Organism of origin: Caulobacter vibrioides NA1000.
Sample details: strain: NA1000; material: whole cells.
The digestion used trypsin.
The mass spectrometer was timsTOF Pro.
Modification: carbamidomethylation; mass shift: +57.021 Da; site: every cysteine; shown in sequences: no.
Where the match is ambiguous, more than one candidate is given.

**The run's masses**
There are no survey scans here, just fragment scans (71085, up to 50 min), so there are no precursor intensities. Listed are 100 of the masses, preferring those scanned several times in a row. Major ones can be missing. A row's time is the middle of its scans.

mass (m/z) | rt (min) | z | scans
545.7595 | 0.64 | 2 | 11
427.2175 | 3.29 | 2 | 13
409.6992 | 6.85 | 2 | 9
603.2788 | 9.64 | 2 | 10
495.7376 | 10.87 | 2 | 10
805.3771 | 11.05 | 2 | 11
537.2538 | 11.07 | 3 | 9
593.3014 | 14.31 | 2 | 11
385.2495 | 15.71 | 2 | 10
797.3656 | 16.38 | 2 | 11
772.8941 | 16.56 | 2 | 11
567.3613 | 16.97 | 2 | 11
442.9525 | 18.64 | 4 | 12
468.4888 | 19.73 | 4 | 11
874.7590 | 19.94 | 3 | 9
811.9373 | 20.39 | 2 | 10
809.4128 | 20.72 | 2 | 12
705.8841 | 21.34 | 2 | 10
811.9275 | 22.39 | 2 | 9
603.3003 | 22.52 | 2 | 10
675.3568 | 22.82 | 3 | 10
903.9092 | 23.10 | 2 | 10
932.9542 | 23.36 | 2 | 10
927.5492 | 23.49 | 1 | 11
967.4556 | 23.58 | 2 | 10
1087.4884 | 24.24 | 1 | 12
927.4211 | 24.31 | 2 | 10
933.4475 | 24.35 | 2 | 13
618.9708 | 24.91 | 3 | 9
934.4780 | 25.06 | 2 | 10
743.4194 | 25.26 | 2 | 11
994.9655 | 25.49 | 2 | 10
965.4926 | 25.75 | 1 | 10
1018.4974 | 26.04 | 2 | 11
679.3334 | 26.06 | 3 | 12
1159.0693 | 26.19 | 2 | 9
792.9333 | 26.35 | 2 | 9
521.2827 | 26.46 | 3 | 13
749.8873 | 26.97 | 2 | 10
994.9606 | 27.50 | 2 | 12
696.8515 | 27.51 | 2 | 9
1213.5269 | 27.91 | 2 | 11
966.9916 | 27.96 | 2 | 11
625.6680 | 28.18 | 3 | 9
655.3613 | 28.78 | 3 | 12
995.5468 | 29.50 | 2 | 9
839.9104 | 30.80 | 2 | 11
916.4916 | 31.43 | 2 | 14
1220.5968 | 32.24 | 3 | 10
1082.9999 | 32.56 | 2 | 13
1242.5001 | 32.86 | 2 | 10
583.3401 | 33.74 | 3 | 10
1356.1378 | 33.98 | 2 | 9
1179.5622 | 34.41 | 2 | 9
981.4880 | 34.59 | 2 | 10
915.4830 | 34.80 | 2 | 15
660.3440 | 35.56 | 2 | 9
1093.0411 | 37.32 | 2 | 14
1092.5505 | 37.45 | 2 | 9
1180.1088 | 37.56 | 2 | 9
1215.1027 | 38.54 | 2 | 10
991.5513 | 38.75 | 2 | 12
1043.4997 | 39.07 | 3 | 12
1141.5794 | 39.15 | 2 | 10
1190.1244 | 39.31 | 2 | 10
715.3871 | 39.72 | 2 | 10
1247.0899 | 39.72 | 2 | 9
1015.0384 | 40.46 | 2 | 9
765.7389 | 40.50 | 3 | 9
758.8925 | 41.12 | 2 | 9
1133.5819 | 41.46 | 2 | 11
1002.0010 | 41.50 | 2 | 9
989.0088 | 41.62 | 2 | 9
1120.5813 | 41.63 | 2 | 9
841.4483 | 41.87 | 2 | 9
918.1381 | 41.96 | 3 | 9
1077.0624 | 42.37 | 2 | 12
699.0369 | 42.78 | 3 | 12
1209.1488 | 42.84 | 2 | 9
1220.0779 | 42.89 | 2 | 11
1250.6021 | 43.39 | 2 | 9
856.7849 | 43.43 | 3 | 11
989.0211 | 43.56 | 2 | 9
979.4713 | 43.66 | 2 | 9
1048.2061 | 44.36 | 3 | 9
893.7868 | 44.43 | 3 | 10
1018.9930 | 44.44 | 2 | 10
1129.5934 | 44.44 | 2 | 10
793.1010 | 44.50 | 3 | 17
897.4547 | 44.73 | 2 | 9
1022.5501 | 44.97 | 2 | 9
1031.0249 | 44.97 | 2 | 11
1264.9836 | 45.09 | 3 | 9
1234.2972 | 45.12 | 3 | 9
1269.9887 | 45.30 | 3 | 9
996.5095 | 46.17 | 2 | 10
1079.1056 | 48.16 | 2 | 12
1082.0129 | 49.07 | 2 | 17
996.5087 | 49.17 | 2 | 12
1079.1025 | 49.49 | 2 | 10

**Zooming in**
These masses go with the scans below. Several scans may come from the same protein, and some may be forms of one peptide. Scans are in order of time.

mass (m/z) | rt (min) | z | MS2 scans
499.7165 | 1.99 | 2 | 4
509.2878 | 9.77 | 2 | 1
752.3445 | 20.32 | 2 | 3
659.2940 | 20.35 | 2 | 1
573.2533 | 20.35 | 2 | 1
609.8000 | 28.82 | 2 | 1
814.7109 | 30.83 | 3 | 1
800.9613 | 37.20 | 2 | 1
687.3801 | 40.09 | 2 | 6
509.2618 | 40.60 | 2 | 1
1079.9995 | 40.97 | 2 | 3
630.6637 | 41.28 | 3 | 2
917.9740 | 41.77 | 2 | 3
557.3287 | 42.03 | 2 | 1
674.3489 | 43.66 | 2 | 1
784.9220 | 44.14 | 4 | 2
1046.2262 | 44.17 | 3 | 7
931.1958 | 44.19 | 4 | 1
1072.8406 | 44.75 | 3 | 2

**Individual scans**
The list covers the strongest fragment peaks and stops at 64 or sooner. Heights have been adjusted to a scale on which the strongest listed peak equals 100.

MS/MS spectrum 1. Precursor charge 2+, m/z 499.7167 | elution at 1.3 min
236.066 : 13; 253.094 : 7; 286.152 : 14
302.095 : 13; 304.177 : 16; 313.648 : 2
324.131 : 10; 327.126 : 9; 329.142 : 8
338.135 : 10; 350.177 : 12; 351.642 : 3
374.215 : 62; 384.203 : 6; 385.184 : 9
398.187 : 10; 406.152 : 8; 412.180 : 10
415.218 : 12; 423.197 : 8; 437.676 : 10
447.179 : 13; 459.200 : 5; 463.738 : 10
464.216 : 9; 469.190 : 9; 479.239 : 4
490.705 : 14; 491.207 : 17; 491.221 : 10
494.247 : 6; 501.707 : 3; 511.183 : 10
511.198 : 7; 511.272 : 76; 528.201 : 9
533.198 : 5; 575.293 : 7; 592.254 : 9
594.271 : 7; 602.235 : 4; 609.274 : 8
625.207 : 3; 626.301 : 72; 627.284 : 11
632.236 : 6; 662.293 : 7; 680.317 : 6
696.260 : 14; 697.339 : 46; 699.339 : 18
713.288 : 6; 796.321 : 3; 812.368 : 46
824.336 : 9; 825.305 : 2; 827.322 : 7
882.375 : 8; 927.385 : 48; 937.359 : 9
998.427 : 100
Suggested sequence: ADDADHAQR - 99%
Assignments: 253.094 -> internal-DH; 286.152 -> y2-NH3; 302.095 -> b3; 313.648 -> y5²⁺; 324.131 -> internal-ADH; 374.215 -> y3; 490.705 -> prec-H2O²⁺; 491.207 -> prec-NH3²⁺; 494.247 -> y4-NH3; 511.272 -> y4; 609.274 -> y5-NH3; 626.301 -> y5; 680.317 -> y6-NH3; 696.260 -> b7; 697.339 -> y6; 812.368 -> y7; 927.385 -> y8; 998.427 -> prec

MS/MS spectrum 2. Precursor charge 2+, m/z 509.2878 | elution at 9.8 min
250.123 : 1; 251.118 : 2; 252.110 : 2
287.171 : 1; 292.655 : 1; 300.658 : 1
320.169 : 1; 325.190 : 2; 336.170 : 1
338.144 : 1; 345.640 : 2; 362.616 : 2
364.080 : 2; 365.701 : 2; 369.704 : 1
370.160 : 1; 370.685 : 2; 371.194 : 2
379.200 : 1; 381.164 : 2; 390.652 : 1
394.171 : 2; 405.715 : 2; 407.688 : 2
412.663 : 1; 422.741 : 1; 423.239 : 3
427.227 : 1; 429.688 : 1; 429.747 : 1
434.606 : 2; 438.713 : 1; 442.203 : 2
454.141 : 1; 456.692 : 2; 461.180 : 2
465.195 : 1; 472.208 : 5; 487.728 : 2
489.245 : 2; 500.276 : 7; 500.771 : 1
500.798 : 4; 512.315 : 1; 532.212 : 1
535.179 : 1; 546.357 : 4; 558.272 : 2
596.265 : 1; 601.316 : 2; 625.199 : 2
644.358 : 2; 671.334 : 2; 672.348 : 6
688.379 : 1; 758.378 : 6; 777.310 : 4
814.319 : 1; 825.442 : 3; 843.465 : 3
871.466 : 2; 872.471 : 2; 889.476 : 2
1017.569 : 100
Suggested sequence: READKASIK - 98%
Assignments: 300.658 -> b5²⁺; 336.170 -> b6²⁺; 370.685 -> b7-H2O²⁺; 427.227 -> b8-H2O²⁺; 472.208 -> b4; 500.276 -> prec-H2O²⁺; 500.771 -> prec-NH3²⁺; 546.357 -> y5; 644.358 -> y6-NH3; 671.334 -> b6; 758.378 -> b7; 843.465 -> y8-H2O; 871.466 -> b8; 1017.569 -> prec

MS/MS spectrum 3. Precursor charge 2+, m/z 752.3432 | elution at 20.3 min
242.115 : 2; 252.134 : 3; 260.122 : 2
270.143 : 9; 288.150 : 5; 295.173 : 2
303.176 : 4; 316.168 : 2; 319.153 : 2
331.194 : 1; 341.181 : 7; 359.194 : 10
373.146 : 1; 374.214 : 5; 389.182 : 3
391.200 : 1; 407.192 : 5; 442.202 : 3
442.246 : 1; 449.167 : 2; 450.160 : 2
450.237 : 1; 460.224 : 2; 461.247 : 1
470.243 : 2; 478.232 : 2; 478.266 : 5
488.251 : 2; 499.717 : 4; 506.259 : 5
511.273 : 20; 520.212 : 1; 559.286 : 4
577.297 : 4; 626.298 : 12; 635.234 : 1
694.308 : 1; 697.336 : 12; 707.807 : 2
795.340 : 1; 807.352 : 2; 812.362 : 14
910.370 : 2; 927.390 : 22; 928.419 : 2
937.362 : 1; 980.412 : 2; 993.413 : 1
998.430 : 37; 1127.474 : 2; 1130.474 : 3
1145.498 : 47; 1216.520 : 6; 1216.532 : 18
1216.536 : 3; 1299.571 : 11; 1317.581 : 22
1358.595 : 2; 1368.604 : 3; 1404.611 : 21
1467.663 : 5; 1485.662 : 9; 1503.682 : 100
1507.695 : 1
Against scan 1, this peptide measures about 505.25 Da heavier. The peaks in common include scan 1's y3, y4, y5, y6, y7 and y8. Moved by the same mass: scan 1's b3 to 807.352 (b8 here).
Suggested sequence: VSTAFADDADHAQR - 99%
Assignments: 242.115 -> internal-STA-H2O; 260.122 -> internal-STA; 270.143 -> b3-H2O; 303.176 -> y2; 341.181 -> b4-H2O; 359.194 -> b4; 374.214 -> y3; 391.200 -> internal-TAFA; 407.192 -> internal-STAF; 449.167 -> internal-FADD; 478.266 -> a5; 488.251 -> b5-H2O; 499.717 -> y9²⁺; 506.259 -> b5; 511.273 -> y4; 559.286 -> b6-H2O; 577.297 -> b6; 626.298 -> y5; 697.336 -> y6; 795.340 -> y7-NH3; 807.352 -> b8; 812.362 -> y7; 910.370 -> y8-NH3; 927.390 -> y8; 980.412 -> y9-H2O; 993.413 -> b10; 998.430 -> y9; 1127.474 -> y10-H2O; 1130.474 -> b11; 1145.498 -> y10; 1216.536 -> y11; 1299.571 -> y12-H2O; 1317.581 -> y12; 1404.611 -> y13; 1503.682 -> prec

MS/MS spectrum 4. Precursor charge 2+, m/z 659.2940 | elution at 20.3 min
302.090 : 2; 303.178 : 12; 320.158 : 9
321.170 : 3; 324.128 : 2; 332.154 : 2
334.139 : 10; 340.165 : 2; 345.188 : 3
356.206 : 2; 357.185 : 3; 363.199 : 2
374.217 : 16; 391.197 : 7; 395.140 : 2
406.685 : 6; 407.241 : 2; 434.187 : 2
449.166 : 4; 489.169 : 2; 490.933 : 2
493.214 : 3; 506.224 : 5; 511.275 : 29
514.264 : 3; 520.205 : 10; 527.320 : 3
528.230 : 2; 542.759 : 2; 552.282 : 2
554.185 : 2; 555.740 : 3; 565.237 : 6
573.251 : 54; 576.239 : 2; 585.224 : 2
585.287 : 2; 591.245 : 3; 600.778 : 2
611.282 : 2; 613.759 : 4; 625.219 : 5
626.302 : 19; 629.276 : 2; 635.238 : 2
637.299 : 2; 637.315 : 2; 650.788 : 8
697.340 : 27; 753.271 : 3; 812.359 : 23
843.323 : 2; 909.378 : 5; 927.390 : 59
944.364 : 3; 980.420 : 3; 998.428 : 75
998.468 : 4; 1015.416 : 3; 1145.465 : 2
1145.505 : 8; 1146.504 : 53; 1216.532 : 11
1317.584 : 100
Compared with scan 3, the neutral mass is about 186.10 Da lighter. The peaks in common include scan 3's y4, y5, y6, y7, y8, y9, y10 and y11. Shifted by that mass: that scan's b5 to 320.158 (b3 here), b6 to 391.197 (b4 here), b11 to 944.364 (b9 here).
Suggested sequence: TAFADDADHAQR - 99%
Assignments: 303.178 -> y2; 320.158 -> b3; 324.128 -> internal-ADH; 334.139 -> internal-FAD; 340.165 -> y6-H2O²⁺; 356.206 -> y3-H2O; 357.185 -> y3-NH3; 374.217 -> y3; 391.197 -> b4; 406.685 -> y7²⁺; 449.166 -> internal-FADD; 506.224 -> b5; 511.275 -> y4; 573.251 -> y10²⁺; 626.302 -> y5; 650.788 -> prec-NH3²⁺; 697.340 -> y6; 812.359 -> y7; 909.378 -> y8-H2O; 927.390 -> y8; 944.364 -> b9; 980.420 -> y9-H2O; 998.428 -> y9; 1015.416 -> b10; 1145.505 -> y10; 1216.532 -> y11; 1317.584 -> prec

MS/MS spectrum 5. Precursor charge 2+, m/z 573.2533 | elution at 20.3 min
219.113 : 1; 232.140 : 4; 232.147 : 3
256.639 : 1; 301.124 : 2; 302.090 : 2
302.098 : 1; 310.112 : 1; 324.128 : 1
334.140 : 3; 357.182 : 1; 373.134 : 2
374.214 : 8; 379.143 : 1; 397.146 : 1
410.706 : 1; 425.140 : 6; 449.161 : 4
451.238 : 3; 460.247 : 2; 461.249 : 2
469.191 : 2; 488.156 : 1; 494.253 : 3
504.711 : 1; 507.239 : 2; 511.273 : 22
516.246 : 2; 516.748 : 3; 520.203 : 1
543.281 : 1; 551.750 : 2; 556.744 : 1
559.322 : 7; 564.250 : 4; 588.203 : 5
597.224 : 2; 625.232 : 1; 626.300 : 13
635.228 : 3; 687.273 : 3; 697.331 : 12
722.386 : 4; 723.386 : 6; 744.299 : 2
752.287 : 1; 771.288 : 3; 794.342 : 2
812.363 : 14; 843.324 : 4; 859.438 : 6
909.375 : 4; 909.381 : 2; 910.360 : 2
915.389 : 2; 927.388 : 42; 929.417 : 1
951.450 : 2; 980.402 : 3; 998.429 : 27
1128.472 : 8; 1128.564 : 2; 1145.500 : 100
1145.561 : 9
Compared with scan 1, the neutral mass is about 147.07 Da heavier. Shared peaks include that scan's y3, y4, y5, y6, y7 and y8. Shifted by that mass: scan 1's b3 to 449.161 (b4 here), b7 to 843.324 (b8 here).
Suggested sequence: FADDADHAQR - 99%
Assignments: 219.113 -> b2; 302.098 -> internal-ADD; 324.128 -> internal-ADH; 334.140 -> b3; 373.134 -> internal-ADDA; 374.214 -> y3; 449.161 -> b4; 511.273 -> y4; 520.203 -> b5; 564.250 -> prec-H2O²⁺; 626.300 -> y5; 635.228 -> b6; 697.331 -> y6; 812.363 -> y7; 843.324 -> b8; 909.381 -> y8-H2O; 910.360 -> y8-NH3; 927.388 -> y8; 998.429 -> y9; 1145.500 -> prec

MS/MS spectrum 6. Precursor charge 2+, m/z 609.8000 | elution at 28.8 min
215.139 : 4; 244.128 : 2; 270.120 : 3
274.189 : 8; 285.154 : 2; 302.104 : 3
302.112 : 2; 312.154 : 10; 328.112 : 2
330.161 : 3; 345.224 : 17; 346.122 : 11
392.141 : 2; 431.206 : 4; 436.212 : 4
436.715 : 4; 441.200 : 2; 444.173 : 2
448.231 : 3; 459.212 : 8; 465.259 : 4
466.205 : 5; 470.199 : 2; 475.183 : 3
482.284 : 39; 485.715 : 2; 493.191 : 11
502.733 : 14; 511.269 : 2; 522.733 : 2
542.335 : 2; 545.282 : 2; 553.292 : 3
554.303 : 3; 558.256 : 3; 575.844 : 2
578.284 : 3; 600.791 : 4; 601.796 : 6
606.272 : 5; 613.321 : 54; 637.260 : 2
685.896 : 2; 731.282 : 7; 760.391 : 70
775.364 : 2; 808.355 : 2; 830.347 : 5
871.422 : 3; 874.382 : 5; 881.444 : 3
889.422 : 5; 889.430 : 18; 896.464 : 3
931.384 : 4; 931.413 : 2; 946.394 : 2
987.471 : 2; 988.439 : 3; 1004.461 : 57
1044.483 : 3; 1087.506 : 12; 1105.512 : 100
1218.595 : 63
Suggested sequence: ITDEFMHAVR - 99%
Assignments: 215.139 -> b2; 274.189 -> y2; 312.154 -> b3-H2O; 328.112 -> internal-TDE-H2O; 330.161 -> b3; 345.224 -> y3; 346.122 -> internal-TDE; 436.212 -> y7-H2O²⁺; 436.715 -> y7-NH3²⁺; 441.200 -> b4-H2O; 459.212 -> b4; 465.259 -> y4-NH3; 482.284 -> y4; 493.191 -> internal-TDEF; 502.733 -> y8²⁺; 578.284 -> a5; 600.791 -> prec-H2O²⁺; 606.272 -> b5; 613.321 -> y5; 760.391 -> y6; 871.422 -> y7-H2O; 874.382 -> b7; 889.430 -> y7; 1004.461 -> y8; 1044.483 -> b9; 1087.506 -> y9-H2O; 1105.512 -> y9; 1218.595 -> prec

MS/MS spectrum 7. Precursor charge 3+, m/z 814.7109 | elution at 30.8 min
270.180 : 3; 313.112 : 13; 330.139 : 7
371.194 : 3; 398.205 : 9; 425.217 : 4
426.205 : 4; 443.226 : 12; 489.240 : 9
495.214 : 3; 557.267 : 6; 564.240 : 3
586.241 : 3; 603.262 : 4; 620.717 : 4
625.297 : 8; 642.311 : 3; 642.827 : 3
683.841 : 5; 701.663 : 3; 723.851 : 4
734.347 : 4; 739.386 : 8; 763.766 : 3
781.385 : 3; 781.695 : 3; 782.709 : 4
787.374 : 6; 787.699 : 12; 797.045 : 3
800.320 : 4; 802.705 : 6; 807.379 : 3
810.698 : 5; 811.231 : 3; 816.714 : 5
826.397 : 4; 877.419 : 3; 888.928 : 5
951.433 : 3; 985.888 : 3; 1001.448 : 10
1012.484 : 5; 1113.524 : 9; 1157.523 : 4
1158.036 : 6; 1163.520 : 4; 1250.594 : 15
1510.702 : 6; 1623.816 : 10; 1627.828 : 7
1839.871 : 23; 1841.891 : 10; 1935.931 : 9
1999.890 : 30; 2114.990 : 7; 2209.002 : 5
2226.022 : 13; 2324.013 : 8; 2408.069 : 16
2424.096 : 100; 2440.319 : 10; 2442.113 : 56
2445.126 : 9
Suggested sequence: QSNLCSEIM(+15.99)LHTGTDHLGQER - 99%
Assignments: 313.112 -> b3-NH3; 330.139 -> b3; 425.217 -> b4-H2O; 426.205 -> b4-NH3; 443.226 -> b4; 489.240 -> y4; 557.267 -> y10²⁺; 586.241 -> b5-NH3; 603.262 -> b5; 739.386 -> y6; 1012.484 -> y9; 1113.524 -> y10; 1157.523 -> y20²⁺; 1250.594 -> y11; 1510.702 -> y13; 1623.816 -> y14; 1839.871 -> y16; 1999.890 -> y17; 2209.002 -> y19-H2O; 2442.113 -> prec

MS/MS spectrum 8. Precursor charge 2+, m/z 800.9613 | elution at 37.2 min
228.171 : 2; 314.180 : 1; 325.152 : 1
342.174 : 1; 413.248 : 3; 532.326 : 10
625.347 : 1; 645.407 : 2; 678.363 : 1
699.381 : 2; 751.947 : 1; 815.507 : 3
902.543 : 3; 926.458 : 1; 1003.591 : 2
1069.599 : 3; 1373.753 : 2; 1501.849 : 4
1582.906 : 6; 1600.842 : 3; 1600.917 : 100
Suggested sequence: VKGQGQTSGIIPFIR - 99%
Assignments: 228.171 -> b2; 314.180 -> internal-KGQ; 413.248 -> b4; 532.326 -> y4; 645.407 -> y5; 699.381 -> b7; 815.507 -> y7; 902.543 -> y8; 1003.591 -> y9; 1069.599 -> b11; 1373.753 -> y13; 1501.849 -> y14; 1600.917 -> prec

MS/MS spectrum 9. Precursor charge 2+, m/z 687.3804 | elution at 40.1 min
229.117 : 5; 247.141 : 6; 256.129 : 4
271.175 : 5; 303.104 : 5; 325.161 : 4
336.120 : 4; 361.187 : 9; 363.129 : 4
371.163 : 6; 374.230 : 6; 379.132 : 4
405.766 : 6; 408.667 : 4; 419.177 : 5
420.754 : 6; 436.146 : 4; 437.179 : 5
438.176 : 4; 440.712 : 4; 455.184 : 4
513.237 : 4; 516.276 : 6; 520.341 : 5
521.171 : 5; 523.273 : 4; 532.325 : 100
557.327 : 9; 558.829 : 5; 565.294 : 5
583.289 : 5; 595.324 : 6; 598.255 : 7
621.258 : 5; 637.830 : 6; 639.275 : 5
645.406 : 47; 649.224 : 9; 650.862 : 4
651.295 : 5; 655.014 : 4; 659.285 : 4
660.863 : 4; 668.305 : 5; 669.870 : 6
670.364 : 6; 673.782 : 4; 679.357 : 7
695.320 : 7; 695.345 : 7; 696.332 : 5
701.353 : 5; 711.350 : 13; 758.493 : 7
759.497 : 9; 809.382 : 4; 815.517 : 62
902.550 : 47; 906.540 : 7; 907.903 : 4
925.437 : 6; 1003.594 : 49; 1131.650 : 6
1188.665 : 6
Compared with scan 8, this peptide measures about 227.16 Da lighter. The peaks in common include scan 8's y4, y5, y7, y8 and y9.
Suggested sequence: GQGQTSGIIPFIR - 99%
Assignments: 271.175 -> y2-NH3; 371.163 -> b4; 455.184 -> b5-NH3; 532.325 -> y4; 557.327 -> y10-H2O²⁺; 598.255 -> b7-H2O; 645.406 -> y5; 711.350 -> b8-H2O; 758.493 -> y6; 815.517 -> y7; 902.550 -> y8; 1003.594 -> y9; 1131.650 -> y10; 1188.665 -> y11

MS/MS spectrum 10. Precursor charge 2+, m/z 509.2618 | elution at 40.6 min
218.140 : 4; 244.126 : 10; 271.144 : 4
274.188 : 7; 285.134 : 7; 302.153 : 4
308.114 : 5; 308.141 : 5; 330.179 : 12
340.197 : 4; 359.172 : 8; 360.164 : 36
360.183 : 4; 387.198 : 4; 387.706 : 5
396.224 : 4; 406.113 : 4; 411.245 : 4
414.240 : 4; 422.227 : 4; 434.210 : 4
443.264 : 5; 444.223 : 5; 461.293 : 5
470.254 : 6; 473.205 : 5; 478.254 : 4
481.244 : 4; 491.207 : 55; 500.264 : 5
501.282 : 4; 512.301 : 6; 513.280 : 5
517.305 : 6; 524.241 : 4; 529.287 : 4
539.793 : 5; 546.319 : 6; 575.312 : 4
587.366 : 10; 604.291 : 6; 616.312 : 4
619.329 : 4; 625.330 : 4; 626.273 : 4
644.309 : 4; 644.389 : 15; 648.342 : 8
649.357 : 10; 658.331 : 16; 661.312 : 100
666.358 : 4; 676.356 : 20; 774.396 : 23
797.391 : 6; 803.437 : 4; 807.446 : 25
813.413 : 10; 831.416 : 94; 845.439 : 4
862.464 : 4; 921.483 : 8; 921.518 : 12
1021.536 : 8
Suggested sequence: SVGLGLMGFH - 99%
Assignments: 244.126 -> b3; 285.134 -> y2-H2O; 302.153 -> internal-GLM; 359.172 -> internal-GLMG; 360.164 -> y3; 387.706 -> y7²⁺; 396.224 -> b5-H2O; 414.240 -> b5; 491.207 -> y4; 500.264 -> prec-H2O²⁺; 604.291 -> y5; 661.312 -> y6; 774.396 -> y7; 831.416 -> y8; 862.464 -> b9

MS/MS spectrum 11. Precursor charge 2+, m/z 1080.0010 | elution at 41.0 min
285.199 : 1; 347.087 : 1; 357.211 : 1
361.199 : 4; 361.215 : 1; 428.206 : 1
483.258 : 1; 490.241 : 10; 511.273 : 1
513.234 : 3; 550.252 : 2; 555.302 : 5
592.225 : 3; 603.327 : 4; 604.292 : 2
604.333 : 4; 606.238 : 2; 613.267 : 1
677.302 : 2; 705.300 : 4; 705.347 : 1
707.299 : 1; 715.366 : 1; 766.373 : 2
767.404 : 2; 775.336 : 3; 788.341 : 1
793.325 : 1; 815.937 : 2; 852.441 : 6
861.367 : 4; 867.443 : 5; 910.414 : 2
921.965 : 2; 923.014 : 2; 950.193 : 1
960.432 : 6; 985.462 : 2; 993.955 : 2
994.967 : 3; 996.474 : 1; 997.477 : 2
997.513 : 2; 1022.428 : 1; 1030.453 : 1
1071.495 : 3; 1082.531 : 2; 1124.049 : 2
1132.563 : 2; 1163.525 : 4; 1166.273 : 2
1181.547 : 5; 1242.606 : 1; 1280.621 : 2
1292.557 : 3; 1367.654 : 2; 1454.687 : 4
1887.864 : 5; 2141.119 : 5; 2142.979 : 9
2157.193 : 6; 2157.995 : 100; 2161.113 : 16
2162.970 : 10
Suggested sequence: TAVCCLSSVNAETYLEWR - 99%
Assignments: 361.199 -> y2; 490.241 -> y3; 592.225 -> b5; 603.327 -> y4; 705.300 -> b6; 861.367 -> b8-H2O; 867.443 -> y6; 960.432 -> b9-H2O; 985.462 -> y16-NH3²⁺; 993.955 -> y16²⁺; 996.474 -> y7; 1071.495 -> prec-NH3²⁺; 1163.525 -> b11; 1181.547 -> y9; 1280.621 -> y10; 1292.557 -> b12; 1367.654 -> y11; 1454.687 -> y12; 1887.864 -> y15

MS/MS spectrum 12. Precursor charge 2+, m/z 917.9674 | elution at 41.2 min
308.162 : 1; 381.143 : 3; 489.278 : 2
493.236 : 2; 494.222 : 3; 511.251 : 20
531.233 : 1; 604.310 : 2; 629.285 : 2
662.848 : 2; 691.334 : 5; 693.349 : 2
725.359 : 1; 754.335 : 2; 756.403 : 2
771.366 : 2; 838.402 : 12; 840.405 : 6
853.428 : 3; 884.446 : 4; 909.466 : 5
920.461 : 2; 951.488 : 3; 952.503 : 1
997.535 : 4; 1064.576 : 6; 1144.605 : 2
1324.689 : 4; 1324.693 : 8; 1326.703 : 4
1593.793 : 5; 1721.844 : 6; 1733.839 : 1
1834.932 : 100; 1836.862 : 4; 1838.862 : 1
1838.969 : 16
Suggested sequence: LQT(-18.01)GEPYLIFSDTVNR - 70%; or LQTGE(-18.01)PYLIFSDTVNR - 20%
Same sequence; the site is what is uncertain.
Assignments for the leading candidate: 308.162 -> b3-NH3; 489.278 -> y4; 493.236 -> b5-H2O; 494.222 -> b5-NH3; 511.251 -> b5; 604.310 -> y5; 662.848 -> y11²⁺; 691.334 -> y6; 754.335 -> b7-NH3; 771.366 -> b7; 838.402 -> y7; 884.446 -> b8; 909.466 -> prec-NH3²⁺; 951.488 -> y8; 997.535 -> b9; 1064.576 -> y9; 1144.605 -> b10; 1324.689 -> y11; 1593.793 -> y14; 1721.844 -> y15; 1834.932 -> prec

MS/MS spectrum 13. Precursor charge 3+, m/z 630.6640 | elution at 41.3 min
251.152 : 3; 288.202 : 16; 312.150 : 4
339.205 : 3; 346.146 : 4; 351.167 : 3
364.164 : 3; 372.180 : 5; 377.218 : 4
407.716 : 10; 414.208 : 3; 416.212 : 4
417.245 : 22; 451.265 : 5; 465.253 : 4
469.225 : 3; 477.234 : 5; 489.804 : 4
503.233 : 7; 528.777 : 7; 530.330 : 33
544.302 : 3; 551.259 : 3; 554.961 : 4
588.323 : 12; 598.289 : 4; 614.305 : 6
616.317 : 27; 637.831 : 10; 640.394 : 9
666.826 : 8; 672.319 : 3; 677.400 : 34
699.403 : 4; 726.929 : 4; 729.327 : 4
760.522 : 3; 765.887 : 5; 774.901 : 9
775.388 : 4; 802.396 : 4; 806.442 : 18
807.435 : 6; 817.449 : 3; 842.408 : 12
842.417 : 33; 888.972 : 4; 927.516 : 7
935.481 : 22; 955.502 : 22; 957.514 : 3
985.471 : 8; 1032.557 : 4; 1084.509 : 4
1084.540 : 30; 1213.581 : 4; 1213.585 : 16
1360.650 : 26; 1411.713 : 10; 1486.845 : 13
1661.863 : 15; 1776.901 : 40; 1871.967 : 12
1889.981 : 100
Suggested sequence: LDIHHPEIEEFLEIR - 99%
Assignments: 251.152 -> internal-IH; 288.202 -> y2; 339.205 -> y5²⁺; 364.164 -> internal-HPE; 372.180 -> internal-HHP; 417.245 -> y3; 503.233 -> internal-DIHH; 530.330 -> y4; 588.323 -> a5; 598.289 -> b10-H2O²⁺; 616.317 -> b5; 637.831 -> y10²⁺; 677.400 -> y5; 765.887 -> y12-H2O²⁺; 774.901 -> y12²⁺; 806.442 -> y6; 842.417 -> b7; 935.481 -> y7; 955.502 -> b8; 1084.540 -> b9; 1213.585 -> b10; 1360.650 -> b11; 1411.713 -> y11; 1661.863 -> y13; 1776.901 -> y14; 1889.981 -> prec

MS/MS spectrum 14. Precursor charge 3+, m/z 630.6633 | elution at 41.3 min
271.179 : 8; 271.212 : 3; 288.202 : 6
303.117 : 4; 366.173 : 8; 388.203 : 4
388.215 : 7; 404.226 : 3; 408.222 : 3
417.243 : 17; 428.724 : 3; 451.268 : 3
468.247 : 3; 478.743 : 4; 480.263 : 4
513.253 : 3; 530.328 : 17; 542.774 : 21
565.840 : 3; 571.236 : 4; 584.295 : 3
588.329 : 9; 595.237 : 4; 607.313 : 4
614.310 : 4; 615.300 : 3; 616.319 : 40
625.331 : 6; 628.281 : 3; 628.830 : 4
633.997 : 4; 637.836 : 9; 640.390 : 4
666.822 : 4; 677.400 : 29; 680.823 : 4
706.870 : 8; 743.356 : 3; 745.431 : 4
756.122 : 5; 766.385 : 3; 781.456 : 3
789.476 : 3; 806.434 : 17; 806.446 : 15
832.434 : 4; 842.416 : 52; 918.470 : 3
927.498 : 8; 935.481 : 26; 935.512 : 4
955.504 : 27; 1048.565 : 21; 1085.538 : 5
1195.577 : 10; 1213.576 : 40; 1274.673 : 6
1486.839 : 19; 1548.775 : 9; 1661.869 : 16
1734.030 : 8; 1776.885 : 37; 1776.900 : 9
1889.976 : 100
The same precursor as scan 13 and at about the same time. Recurring here: scan 13's y3, y4, y5, y6, y7, y10²⁺, y13 and y14.
Suggested sequence: LDIHHPEIEEFLEIR - 99%
Assignments: 271.179 -> y2-NH3; 288.202 -> y2; 417.243 -> y3; 468.247 -> y7²⁺; 530.328 -> y4; 542.774 -> b9²⁺; 616.319 -> b5; 628.830 -> y10-H2O²⁺; 637.836 -> y10²⁺; 677.400 -> y5; 680.823 -> b11²⁺; 766.385 -> y12-NH3²⁺; 806.446 -> y6; 842.416 -> b7; 918.470 -> y7-NH3; 927.498 -> a8; 935.481 -> y7; 955.504 -> b8; 1048.565 -> y8; 1195.577 -> b10-H2O; 1213.576 -> b10; 1274.673 -> y10; 1548.775 -> y12; 1661.869 -> y13; 1776.885 -> y14; 1889.976 -> prec

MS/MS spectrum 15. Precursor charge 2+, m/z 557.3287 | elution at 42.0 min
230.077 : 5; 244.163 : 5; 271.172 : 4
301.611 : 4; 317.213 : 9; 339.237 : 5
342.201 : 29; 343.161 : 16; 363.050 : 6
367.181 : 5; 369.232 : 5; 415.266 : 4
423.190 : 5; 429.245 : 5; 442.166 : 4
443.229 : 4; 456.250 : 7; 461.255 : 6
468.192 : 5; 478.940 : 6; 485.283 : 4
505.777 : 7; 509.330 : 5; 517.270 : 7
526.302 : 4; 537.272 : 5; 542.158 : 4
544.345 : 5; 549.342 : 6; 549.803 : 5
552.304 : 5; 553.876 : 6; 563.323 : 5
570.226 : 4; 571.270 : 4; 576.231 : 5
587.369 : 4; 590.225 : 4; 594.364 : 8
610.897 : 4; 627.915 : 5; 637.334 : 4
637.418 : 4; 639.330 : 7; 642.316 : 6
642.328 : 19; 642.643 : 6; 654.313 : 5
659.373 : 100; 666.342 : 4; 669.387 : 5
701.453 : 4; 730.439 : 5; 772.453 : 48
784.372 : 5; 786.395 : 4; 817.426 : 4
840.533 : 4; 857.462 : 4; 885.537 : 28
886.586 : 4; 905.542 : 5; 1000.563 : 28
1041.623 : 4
Suggested sequence: no confident match

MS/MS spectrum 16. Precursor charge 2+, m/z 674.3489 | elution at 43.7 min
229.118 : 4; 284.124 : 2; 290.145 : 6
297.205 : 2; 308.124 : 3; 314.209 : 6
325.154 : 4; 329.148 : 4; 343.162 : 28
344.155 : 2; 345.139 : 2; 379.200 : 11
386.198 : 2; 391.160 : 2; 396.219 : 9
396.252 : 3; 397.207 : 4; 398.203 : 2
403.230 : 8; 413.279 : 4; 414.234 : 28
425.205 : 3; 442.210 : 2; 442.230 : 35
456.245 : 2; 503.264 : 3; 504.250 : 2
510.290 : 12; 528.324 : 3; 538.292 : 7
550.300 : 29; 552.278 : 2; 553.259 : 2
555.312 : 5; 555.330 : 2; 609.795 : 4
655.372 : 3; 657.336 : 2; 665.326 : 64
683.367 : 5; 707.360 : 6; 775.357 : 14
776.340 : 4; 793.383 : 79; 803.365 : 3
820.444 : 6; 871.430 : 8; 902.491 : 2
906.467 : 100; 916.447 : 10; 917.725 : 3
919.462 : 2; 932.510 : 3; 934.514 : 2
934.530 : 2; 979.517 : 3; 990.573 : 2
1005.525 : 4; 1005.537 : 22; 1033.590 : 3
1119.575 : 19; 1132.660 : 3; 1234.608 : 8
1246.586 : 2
Suggested sequence: LDNVLQDFIDR - 99%
Assignments: 229.118 -> b2; 290.145 -> y2; 325.154 -> b3-H2O; 329.148 -> internal-DNV; 343.162 -> b3; 386.198 -> y3-NH3; 391.160 -> internal-QDF; 403.230 -> y3; 414.234 -> a4; 425.205 -> b4-NH3; 442.230 -> b4; 456.245 -> internal-VLQD; 538.292 -> b5-NH3; 550.300 -> y4; 555.312 -> b5; 665.326 -> y5; 683.367 -> b6; 793.383 -> y6; 906.467 -> y7; 1005.537 -> y8; 1119.575 -> y9; 1234.608 -> y10

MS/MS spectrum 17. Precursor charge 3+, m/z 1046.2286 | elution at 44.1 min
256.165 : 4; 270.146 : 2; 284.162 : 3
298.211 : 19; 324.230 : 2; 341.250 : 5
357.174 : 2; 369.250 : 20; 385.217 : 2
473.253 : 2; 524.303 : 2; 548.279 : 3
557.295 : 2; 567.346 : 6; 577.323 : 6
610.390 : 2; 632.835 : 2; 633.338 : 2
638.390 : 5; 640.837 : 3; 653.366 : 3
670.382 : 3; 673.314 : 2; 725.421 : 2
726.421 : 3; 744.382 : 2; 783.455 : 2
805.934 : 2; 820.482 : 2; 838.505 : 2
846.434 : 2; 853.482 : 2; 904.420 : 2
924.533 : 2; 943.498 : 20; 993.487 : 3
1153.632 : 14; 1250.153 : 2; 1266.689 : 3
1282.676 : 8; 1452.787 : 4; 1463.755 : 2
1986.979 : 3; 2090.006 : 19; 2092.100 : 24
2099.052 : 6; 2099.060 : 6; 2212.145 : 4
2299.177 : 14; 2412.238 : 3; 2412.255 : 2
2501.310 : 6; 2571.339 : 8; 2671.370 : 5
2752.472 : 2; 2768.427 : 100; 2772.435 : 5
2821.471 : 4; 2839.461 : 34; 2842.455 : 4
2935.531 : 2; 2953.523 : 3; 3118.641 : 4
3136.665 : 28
Suggested sequence: LAIAPTASISIICGGTSAGIEPIPANIYTHK - 99%
Assignments: 256.165 -> internal-AIA; 270.146 -> internal-APT; 298.211 -> b3; 357.174 -> internal-PTAS; 369.250 -> b4; 385.217 -> y3; 548.279 -> y4; 557.295 -> internal-PTASIS; 567.346 -> b6; 577.323 -> y10²⁺; 610.390 -> a7; 632.835 -> y11-H2O²⁺; 633.338 -> y11-NH3²⁺; 638.390 -> b7; 725.421 -> b8; 805.934 -> y15²⁺; 820.482 -> b9-H2O; 838.505 -> b9; 846.434 -> y7; 943.498 -> y8; 993.487 -> y19²⁺; 1153.632 -> y10; 1250.153 -> y24²⁺; 1282.676 -> y11; 1452.787 -> y13; 2099.060 -> y20; 2212.145 -> y21; 2299.177 -> y22; 2412.255 -> y23; 2671.370 -> y26; 2752.472 -> b28; 2768.427 -> y27; 2821.471 -> y28-H2O; 2839.461 -> y28; 2935.531 -> y29-NH3; 3136.665 -> prec

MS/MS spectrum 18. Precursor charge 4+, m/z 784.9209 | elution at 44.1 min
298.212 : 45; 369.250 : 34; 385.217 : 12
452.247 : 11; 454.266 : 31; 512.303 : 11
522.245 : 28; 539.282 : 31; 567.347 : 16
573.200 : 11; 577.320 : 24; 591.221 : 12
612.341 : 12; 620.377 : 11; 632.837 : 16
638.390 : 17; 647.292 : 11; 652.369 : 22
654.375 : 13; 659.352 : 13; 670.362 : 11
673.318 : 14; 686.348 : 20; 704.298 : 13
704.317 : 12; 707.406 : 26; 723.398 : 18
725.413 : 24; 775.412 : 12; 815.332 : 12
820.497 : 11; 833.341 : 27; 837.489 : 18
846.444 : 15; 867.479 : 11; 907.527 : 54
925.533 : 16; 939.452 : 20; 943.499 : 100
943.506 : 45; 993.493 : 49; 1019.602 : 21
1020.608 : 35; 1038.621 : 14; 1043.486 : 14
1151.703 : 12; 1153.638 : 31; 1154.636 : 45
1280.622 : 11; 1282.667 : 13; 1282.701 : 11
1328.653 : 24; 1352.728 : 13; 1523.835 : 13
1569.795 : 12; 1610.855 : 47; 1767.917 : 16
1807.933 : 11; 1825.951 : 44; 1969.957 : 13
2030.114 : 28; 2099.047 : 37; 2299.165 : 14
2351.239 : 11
The same neutral mass as scan 17, in a different charge state and at about the same time. Shared peaks include that scan's y7, y8, y10, y10²⁺, y11, y19²⁺, y20 and y22.
Suggested sequence: LAIAPTASISIICGGTSAGIEPIPANIYTHK - 99%
Assignments: 298.212 -> b3; 369.250 -> b4; 385.217 -> y3; 567.347 -> b6; 577.320 -> y10²⁺; 620.377 -> b7-H2O; 632.837 -> y11-H2O²⁺; 638.390 -> b7; 707.406 -> b8-H2O; 725.413 -> b8; 775.412 -> y6; 820.497 -> b9-H2O; 846.444 -> y7; 907.527 -> b10-H2O; 925.533 -> b10; 943.499 -> y8; 993.493 -> y19²⁺; 1020.608 -> b11-H2O; 1038.621 -> b11; 1151.703 -> b12; 1153.638 -> y10; 1282.667 -> y11; 1523.835 -> y14; 1610.855 -> y15; 1807.933 -> y18-H2O; 1825.951 -> y18; 2099.047 -> y20; 2299.165 -> y22

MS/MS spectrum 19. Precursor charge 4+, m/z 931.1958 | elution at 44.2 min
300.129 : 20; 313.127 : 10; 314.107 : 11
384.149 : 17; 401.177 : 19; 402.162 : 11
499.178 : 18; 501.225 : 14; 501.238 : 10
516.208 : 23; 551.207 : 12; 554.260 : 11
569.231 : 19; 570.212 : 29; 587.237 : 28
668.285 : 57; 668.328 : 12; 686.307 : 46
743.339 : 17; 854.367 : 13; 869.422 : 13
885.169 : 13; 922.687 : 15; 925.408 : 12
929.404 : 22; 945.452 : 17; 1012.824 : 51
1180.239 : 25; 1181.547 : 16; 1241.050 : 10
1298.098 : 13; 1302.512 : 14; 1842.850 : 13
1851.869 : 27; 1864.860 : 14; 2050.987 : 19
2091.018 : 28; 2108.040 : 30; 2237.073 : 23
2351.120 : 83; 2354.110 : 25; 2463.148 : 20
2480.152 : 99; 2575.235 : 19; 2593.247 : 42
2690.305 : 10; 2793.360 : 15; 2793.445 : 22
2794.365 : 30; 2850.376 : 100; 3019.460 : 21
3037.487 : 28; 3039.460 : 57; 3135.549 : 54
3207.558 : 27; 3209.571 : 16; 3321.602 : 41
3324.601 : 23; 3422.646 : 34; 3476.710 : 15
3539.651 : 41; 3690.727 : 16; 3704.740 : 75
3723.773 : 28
Suggested sequence: GQNTDAVWGSILENEGSVQHLDFLSQDEKDVYK - 90%
Assignments: 300.129 -> b3; 384.149 -> b4-NH3; 401.177 -> b4; 402.162 -> internal-NTDA; 499.178 -> b5-NH3; 516.208 -> b5; 569.231 -> b6-H2O; 570.212 -> b6-NH3; 587.237 -> b6; 686.307 -> b7; 854.367 -> b8-H2O; 929.404 -> b9; 1012.824 -> y26³⁺; 1241.050 -> b23-NH3²⁺; 2050.987 -> y17; 2091.018 -> y18-NH3; 2108.040 -> y18; 2237.073 -> y19; 2351.120 -> b22; 2463.148 -> y21-NH3; 2480.152 -> y21; 2575.235 -> y22-H2O; 2593.247 -> y22; 2793.360 -> y24; 2794.365 -> y24+i; 2850.376 -> y25; 3019.460 -> y26-NH3; 3135.549 -> y27; 3321.602 -> y29; 3422.646 -> y30

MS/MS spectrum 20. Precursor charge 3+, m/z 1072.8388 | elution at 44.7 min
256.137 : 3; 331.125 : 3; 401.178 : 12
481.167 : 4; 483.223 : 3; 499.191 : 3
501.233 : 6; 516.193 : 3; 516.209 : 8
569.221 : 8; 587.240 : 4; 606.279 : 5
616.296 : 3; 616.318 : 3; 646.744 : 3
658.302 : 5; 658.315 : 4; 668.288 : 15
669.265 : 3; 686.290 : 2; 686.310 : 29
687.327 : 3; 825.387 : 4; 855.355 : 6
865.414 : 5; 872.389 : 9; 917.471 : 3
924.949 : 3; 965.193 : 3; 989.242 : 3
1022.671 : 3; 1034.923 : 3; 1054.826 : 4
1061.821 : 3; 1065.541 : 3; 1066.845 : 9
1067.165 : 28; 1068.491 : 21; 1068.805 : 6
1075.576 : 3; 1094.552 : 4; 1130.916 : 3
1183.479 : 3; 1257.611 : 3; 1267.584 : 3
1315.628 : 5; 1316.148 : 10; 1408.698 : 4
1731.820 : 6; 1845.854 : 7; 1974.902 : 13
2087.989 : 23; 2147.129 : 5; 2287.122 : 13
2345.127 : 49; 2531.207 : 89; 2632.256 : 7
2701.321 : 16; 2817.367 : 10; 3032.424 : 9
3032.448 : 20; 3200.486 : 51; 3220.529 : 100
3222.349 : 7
Compared with scan 19, this peptide measures about 505.26 Da lighter. The peaks in common include that scan's b4, b5, b6 and b7. Moved by the same mass: scan 19's y19 to 1731.820 (y15 here), y21 to 1974.902 (y17 here), y22 to 2087.989 (y18 here), y25 to 2345.127 (y21 here).
Suggested sequence: GQNTDAVWGSILENEGSVQHLDFLSQDEK - 90%
Assignments: 331.125 -> internal-NTD; 401.178 -> b4; 501.233 -> y4-H2O; 516.209 -> b5; 569.221 -> b6-H2O; 587.240 -> b6; 606.279 -> y5; 616.296 -> y10²⁺; 658.315 -> a7; 668.288 -> b7-H2O; 686.310 -> b7; 855.355 -> b8-NH3; 872.389 -> b8; 1066.845 -> prec-H2O³⁺; 1067.165 -> prec-NH3³⁺; 1094.552 -> y9; 1257.611 -> y22-NH3²⁺; 1315.628 -> y23²⁺; 1408.698 -> y25²⁺; 1731.820 -> y15; 1845.854 -> y16; 1974.902 -> y17; 2087.989 -> y18; 2345.127 -> y21; 2531.207 -> y22; 2701.321 -> y24

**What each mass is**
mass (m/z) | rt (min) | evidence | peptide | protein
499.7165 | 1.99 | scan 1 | ADDADHAQR | Ribonucleoside-diphosphate reductase (A0A0H3CC10)
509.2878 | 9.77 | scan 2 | READKASIK | Ribonucleoside-diphosphate reductase (A0A0H3CC10)
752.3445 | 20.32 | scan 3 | VSTAFADDADHAQR | Ribonucleoside-diphosphate reductase (A0A0H3CC10)
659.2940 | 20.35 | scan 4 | TAFADDADHAQR | Ribonucleoside-diphosphate reductase (A0A0H3CC10)
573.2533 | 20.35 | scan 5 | FADDADHAQR | Ribonucleoside-diphosphate reductase (A0A0H3CC10)
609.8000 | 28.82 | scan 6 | ITDEFMHAVR | Ribonucleoside-diphosphate reductase (A0A0H3CC10)
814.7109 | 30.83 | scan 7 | QSNLCSEIM(+15.99)LHTGTDHLGQER | Ribonucleoside-diphosphate reductase (A0A0H3CC10)
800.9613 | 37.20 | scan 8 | VKGQGQTSGIIPFIR | Ribonucleoside-diphosphate reductase (A0A0H3CC10)
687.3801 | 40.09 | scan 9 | GQGQTSGIIPFIR | Ribonucleoside-diphosphate reductase (A0A0H3CC10)
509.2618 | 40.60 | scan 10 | SVGLGLMGFH | Ribonucleoside-diphosphate reductase (A0A0H3CC10)
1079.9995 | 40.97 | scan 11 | TAVCCLSSVNAETYLEWR | Ribonucleoside-diphosphate reductase (A0A0H3CC10)
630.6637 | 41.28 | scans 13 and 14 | LDIHHPEIEEFLEIR | Ribonucleoside-diphosphate reductase (A0A0H3CC10)
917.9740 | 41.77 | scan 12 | LQT(-18.01)GEPYLIFSDTVNR (site uncertain) | Ribonucleoside-diphosphate reductase (A0A0H3CC10)
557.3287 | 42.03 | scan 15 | unlabelled | -
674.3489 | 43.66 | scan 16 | LDNVLQDFIDR | Ribonucleoside-diphosphate reductase (A0A0H3CC10)
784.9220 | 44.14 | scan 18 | LAIAPTASISIICGGTSAGIEPIPANIYTHK | Ribonucleoside-diphosphate reductase (A0A0H3CC10)
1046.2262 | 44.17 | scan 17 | LAIAPTASISIICGGTSAGIEPIPANIYTHK | Ribonucleoside-diphosphate reductase (A0A0H3CC10)
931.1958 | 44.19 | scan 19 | GQNTDAVWGSILENEGSVQHLDFLSQDEKDVYK | Ribonucleoside-diphosphate reductase (A0A0H3CC10)
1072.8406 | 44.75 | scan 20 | GQNTDAVWGSILENEGSVQHLDFLSQDEK | Ribonucleoside-diphosphate reductase (A0A0H3CC10)

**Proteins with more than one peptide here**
- Scans 1, 2, 3, 4, 5, 6, 7, 8, 9, 10, 11, 12, 13, 14, 16, 17, 18, 19 and 20: 17 peptides of Ribonucleoside-diphosphate reductase (CCNA_03607, A0A0H3CC10). These scans cover residues 72-85, 158-172, 195-209, 228-237, 270-285, 300-338, 351-361, 378-387, 415-423, 447-477 and 498-530 of its 627 residues.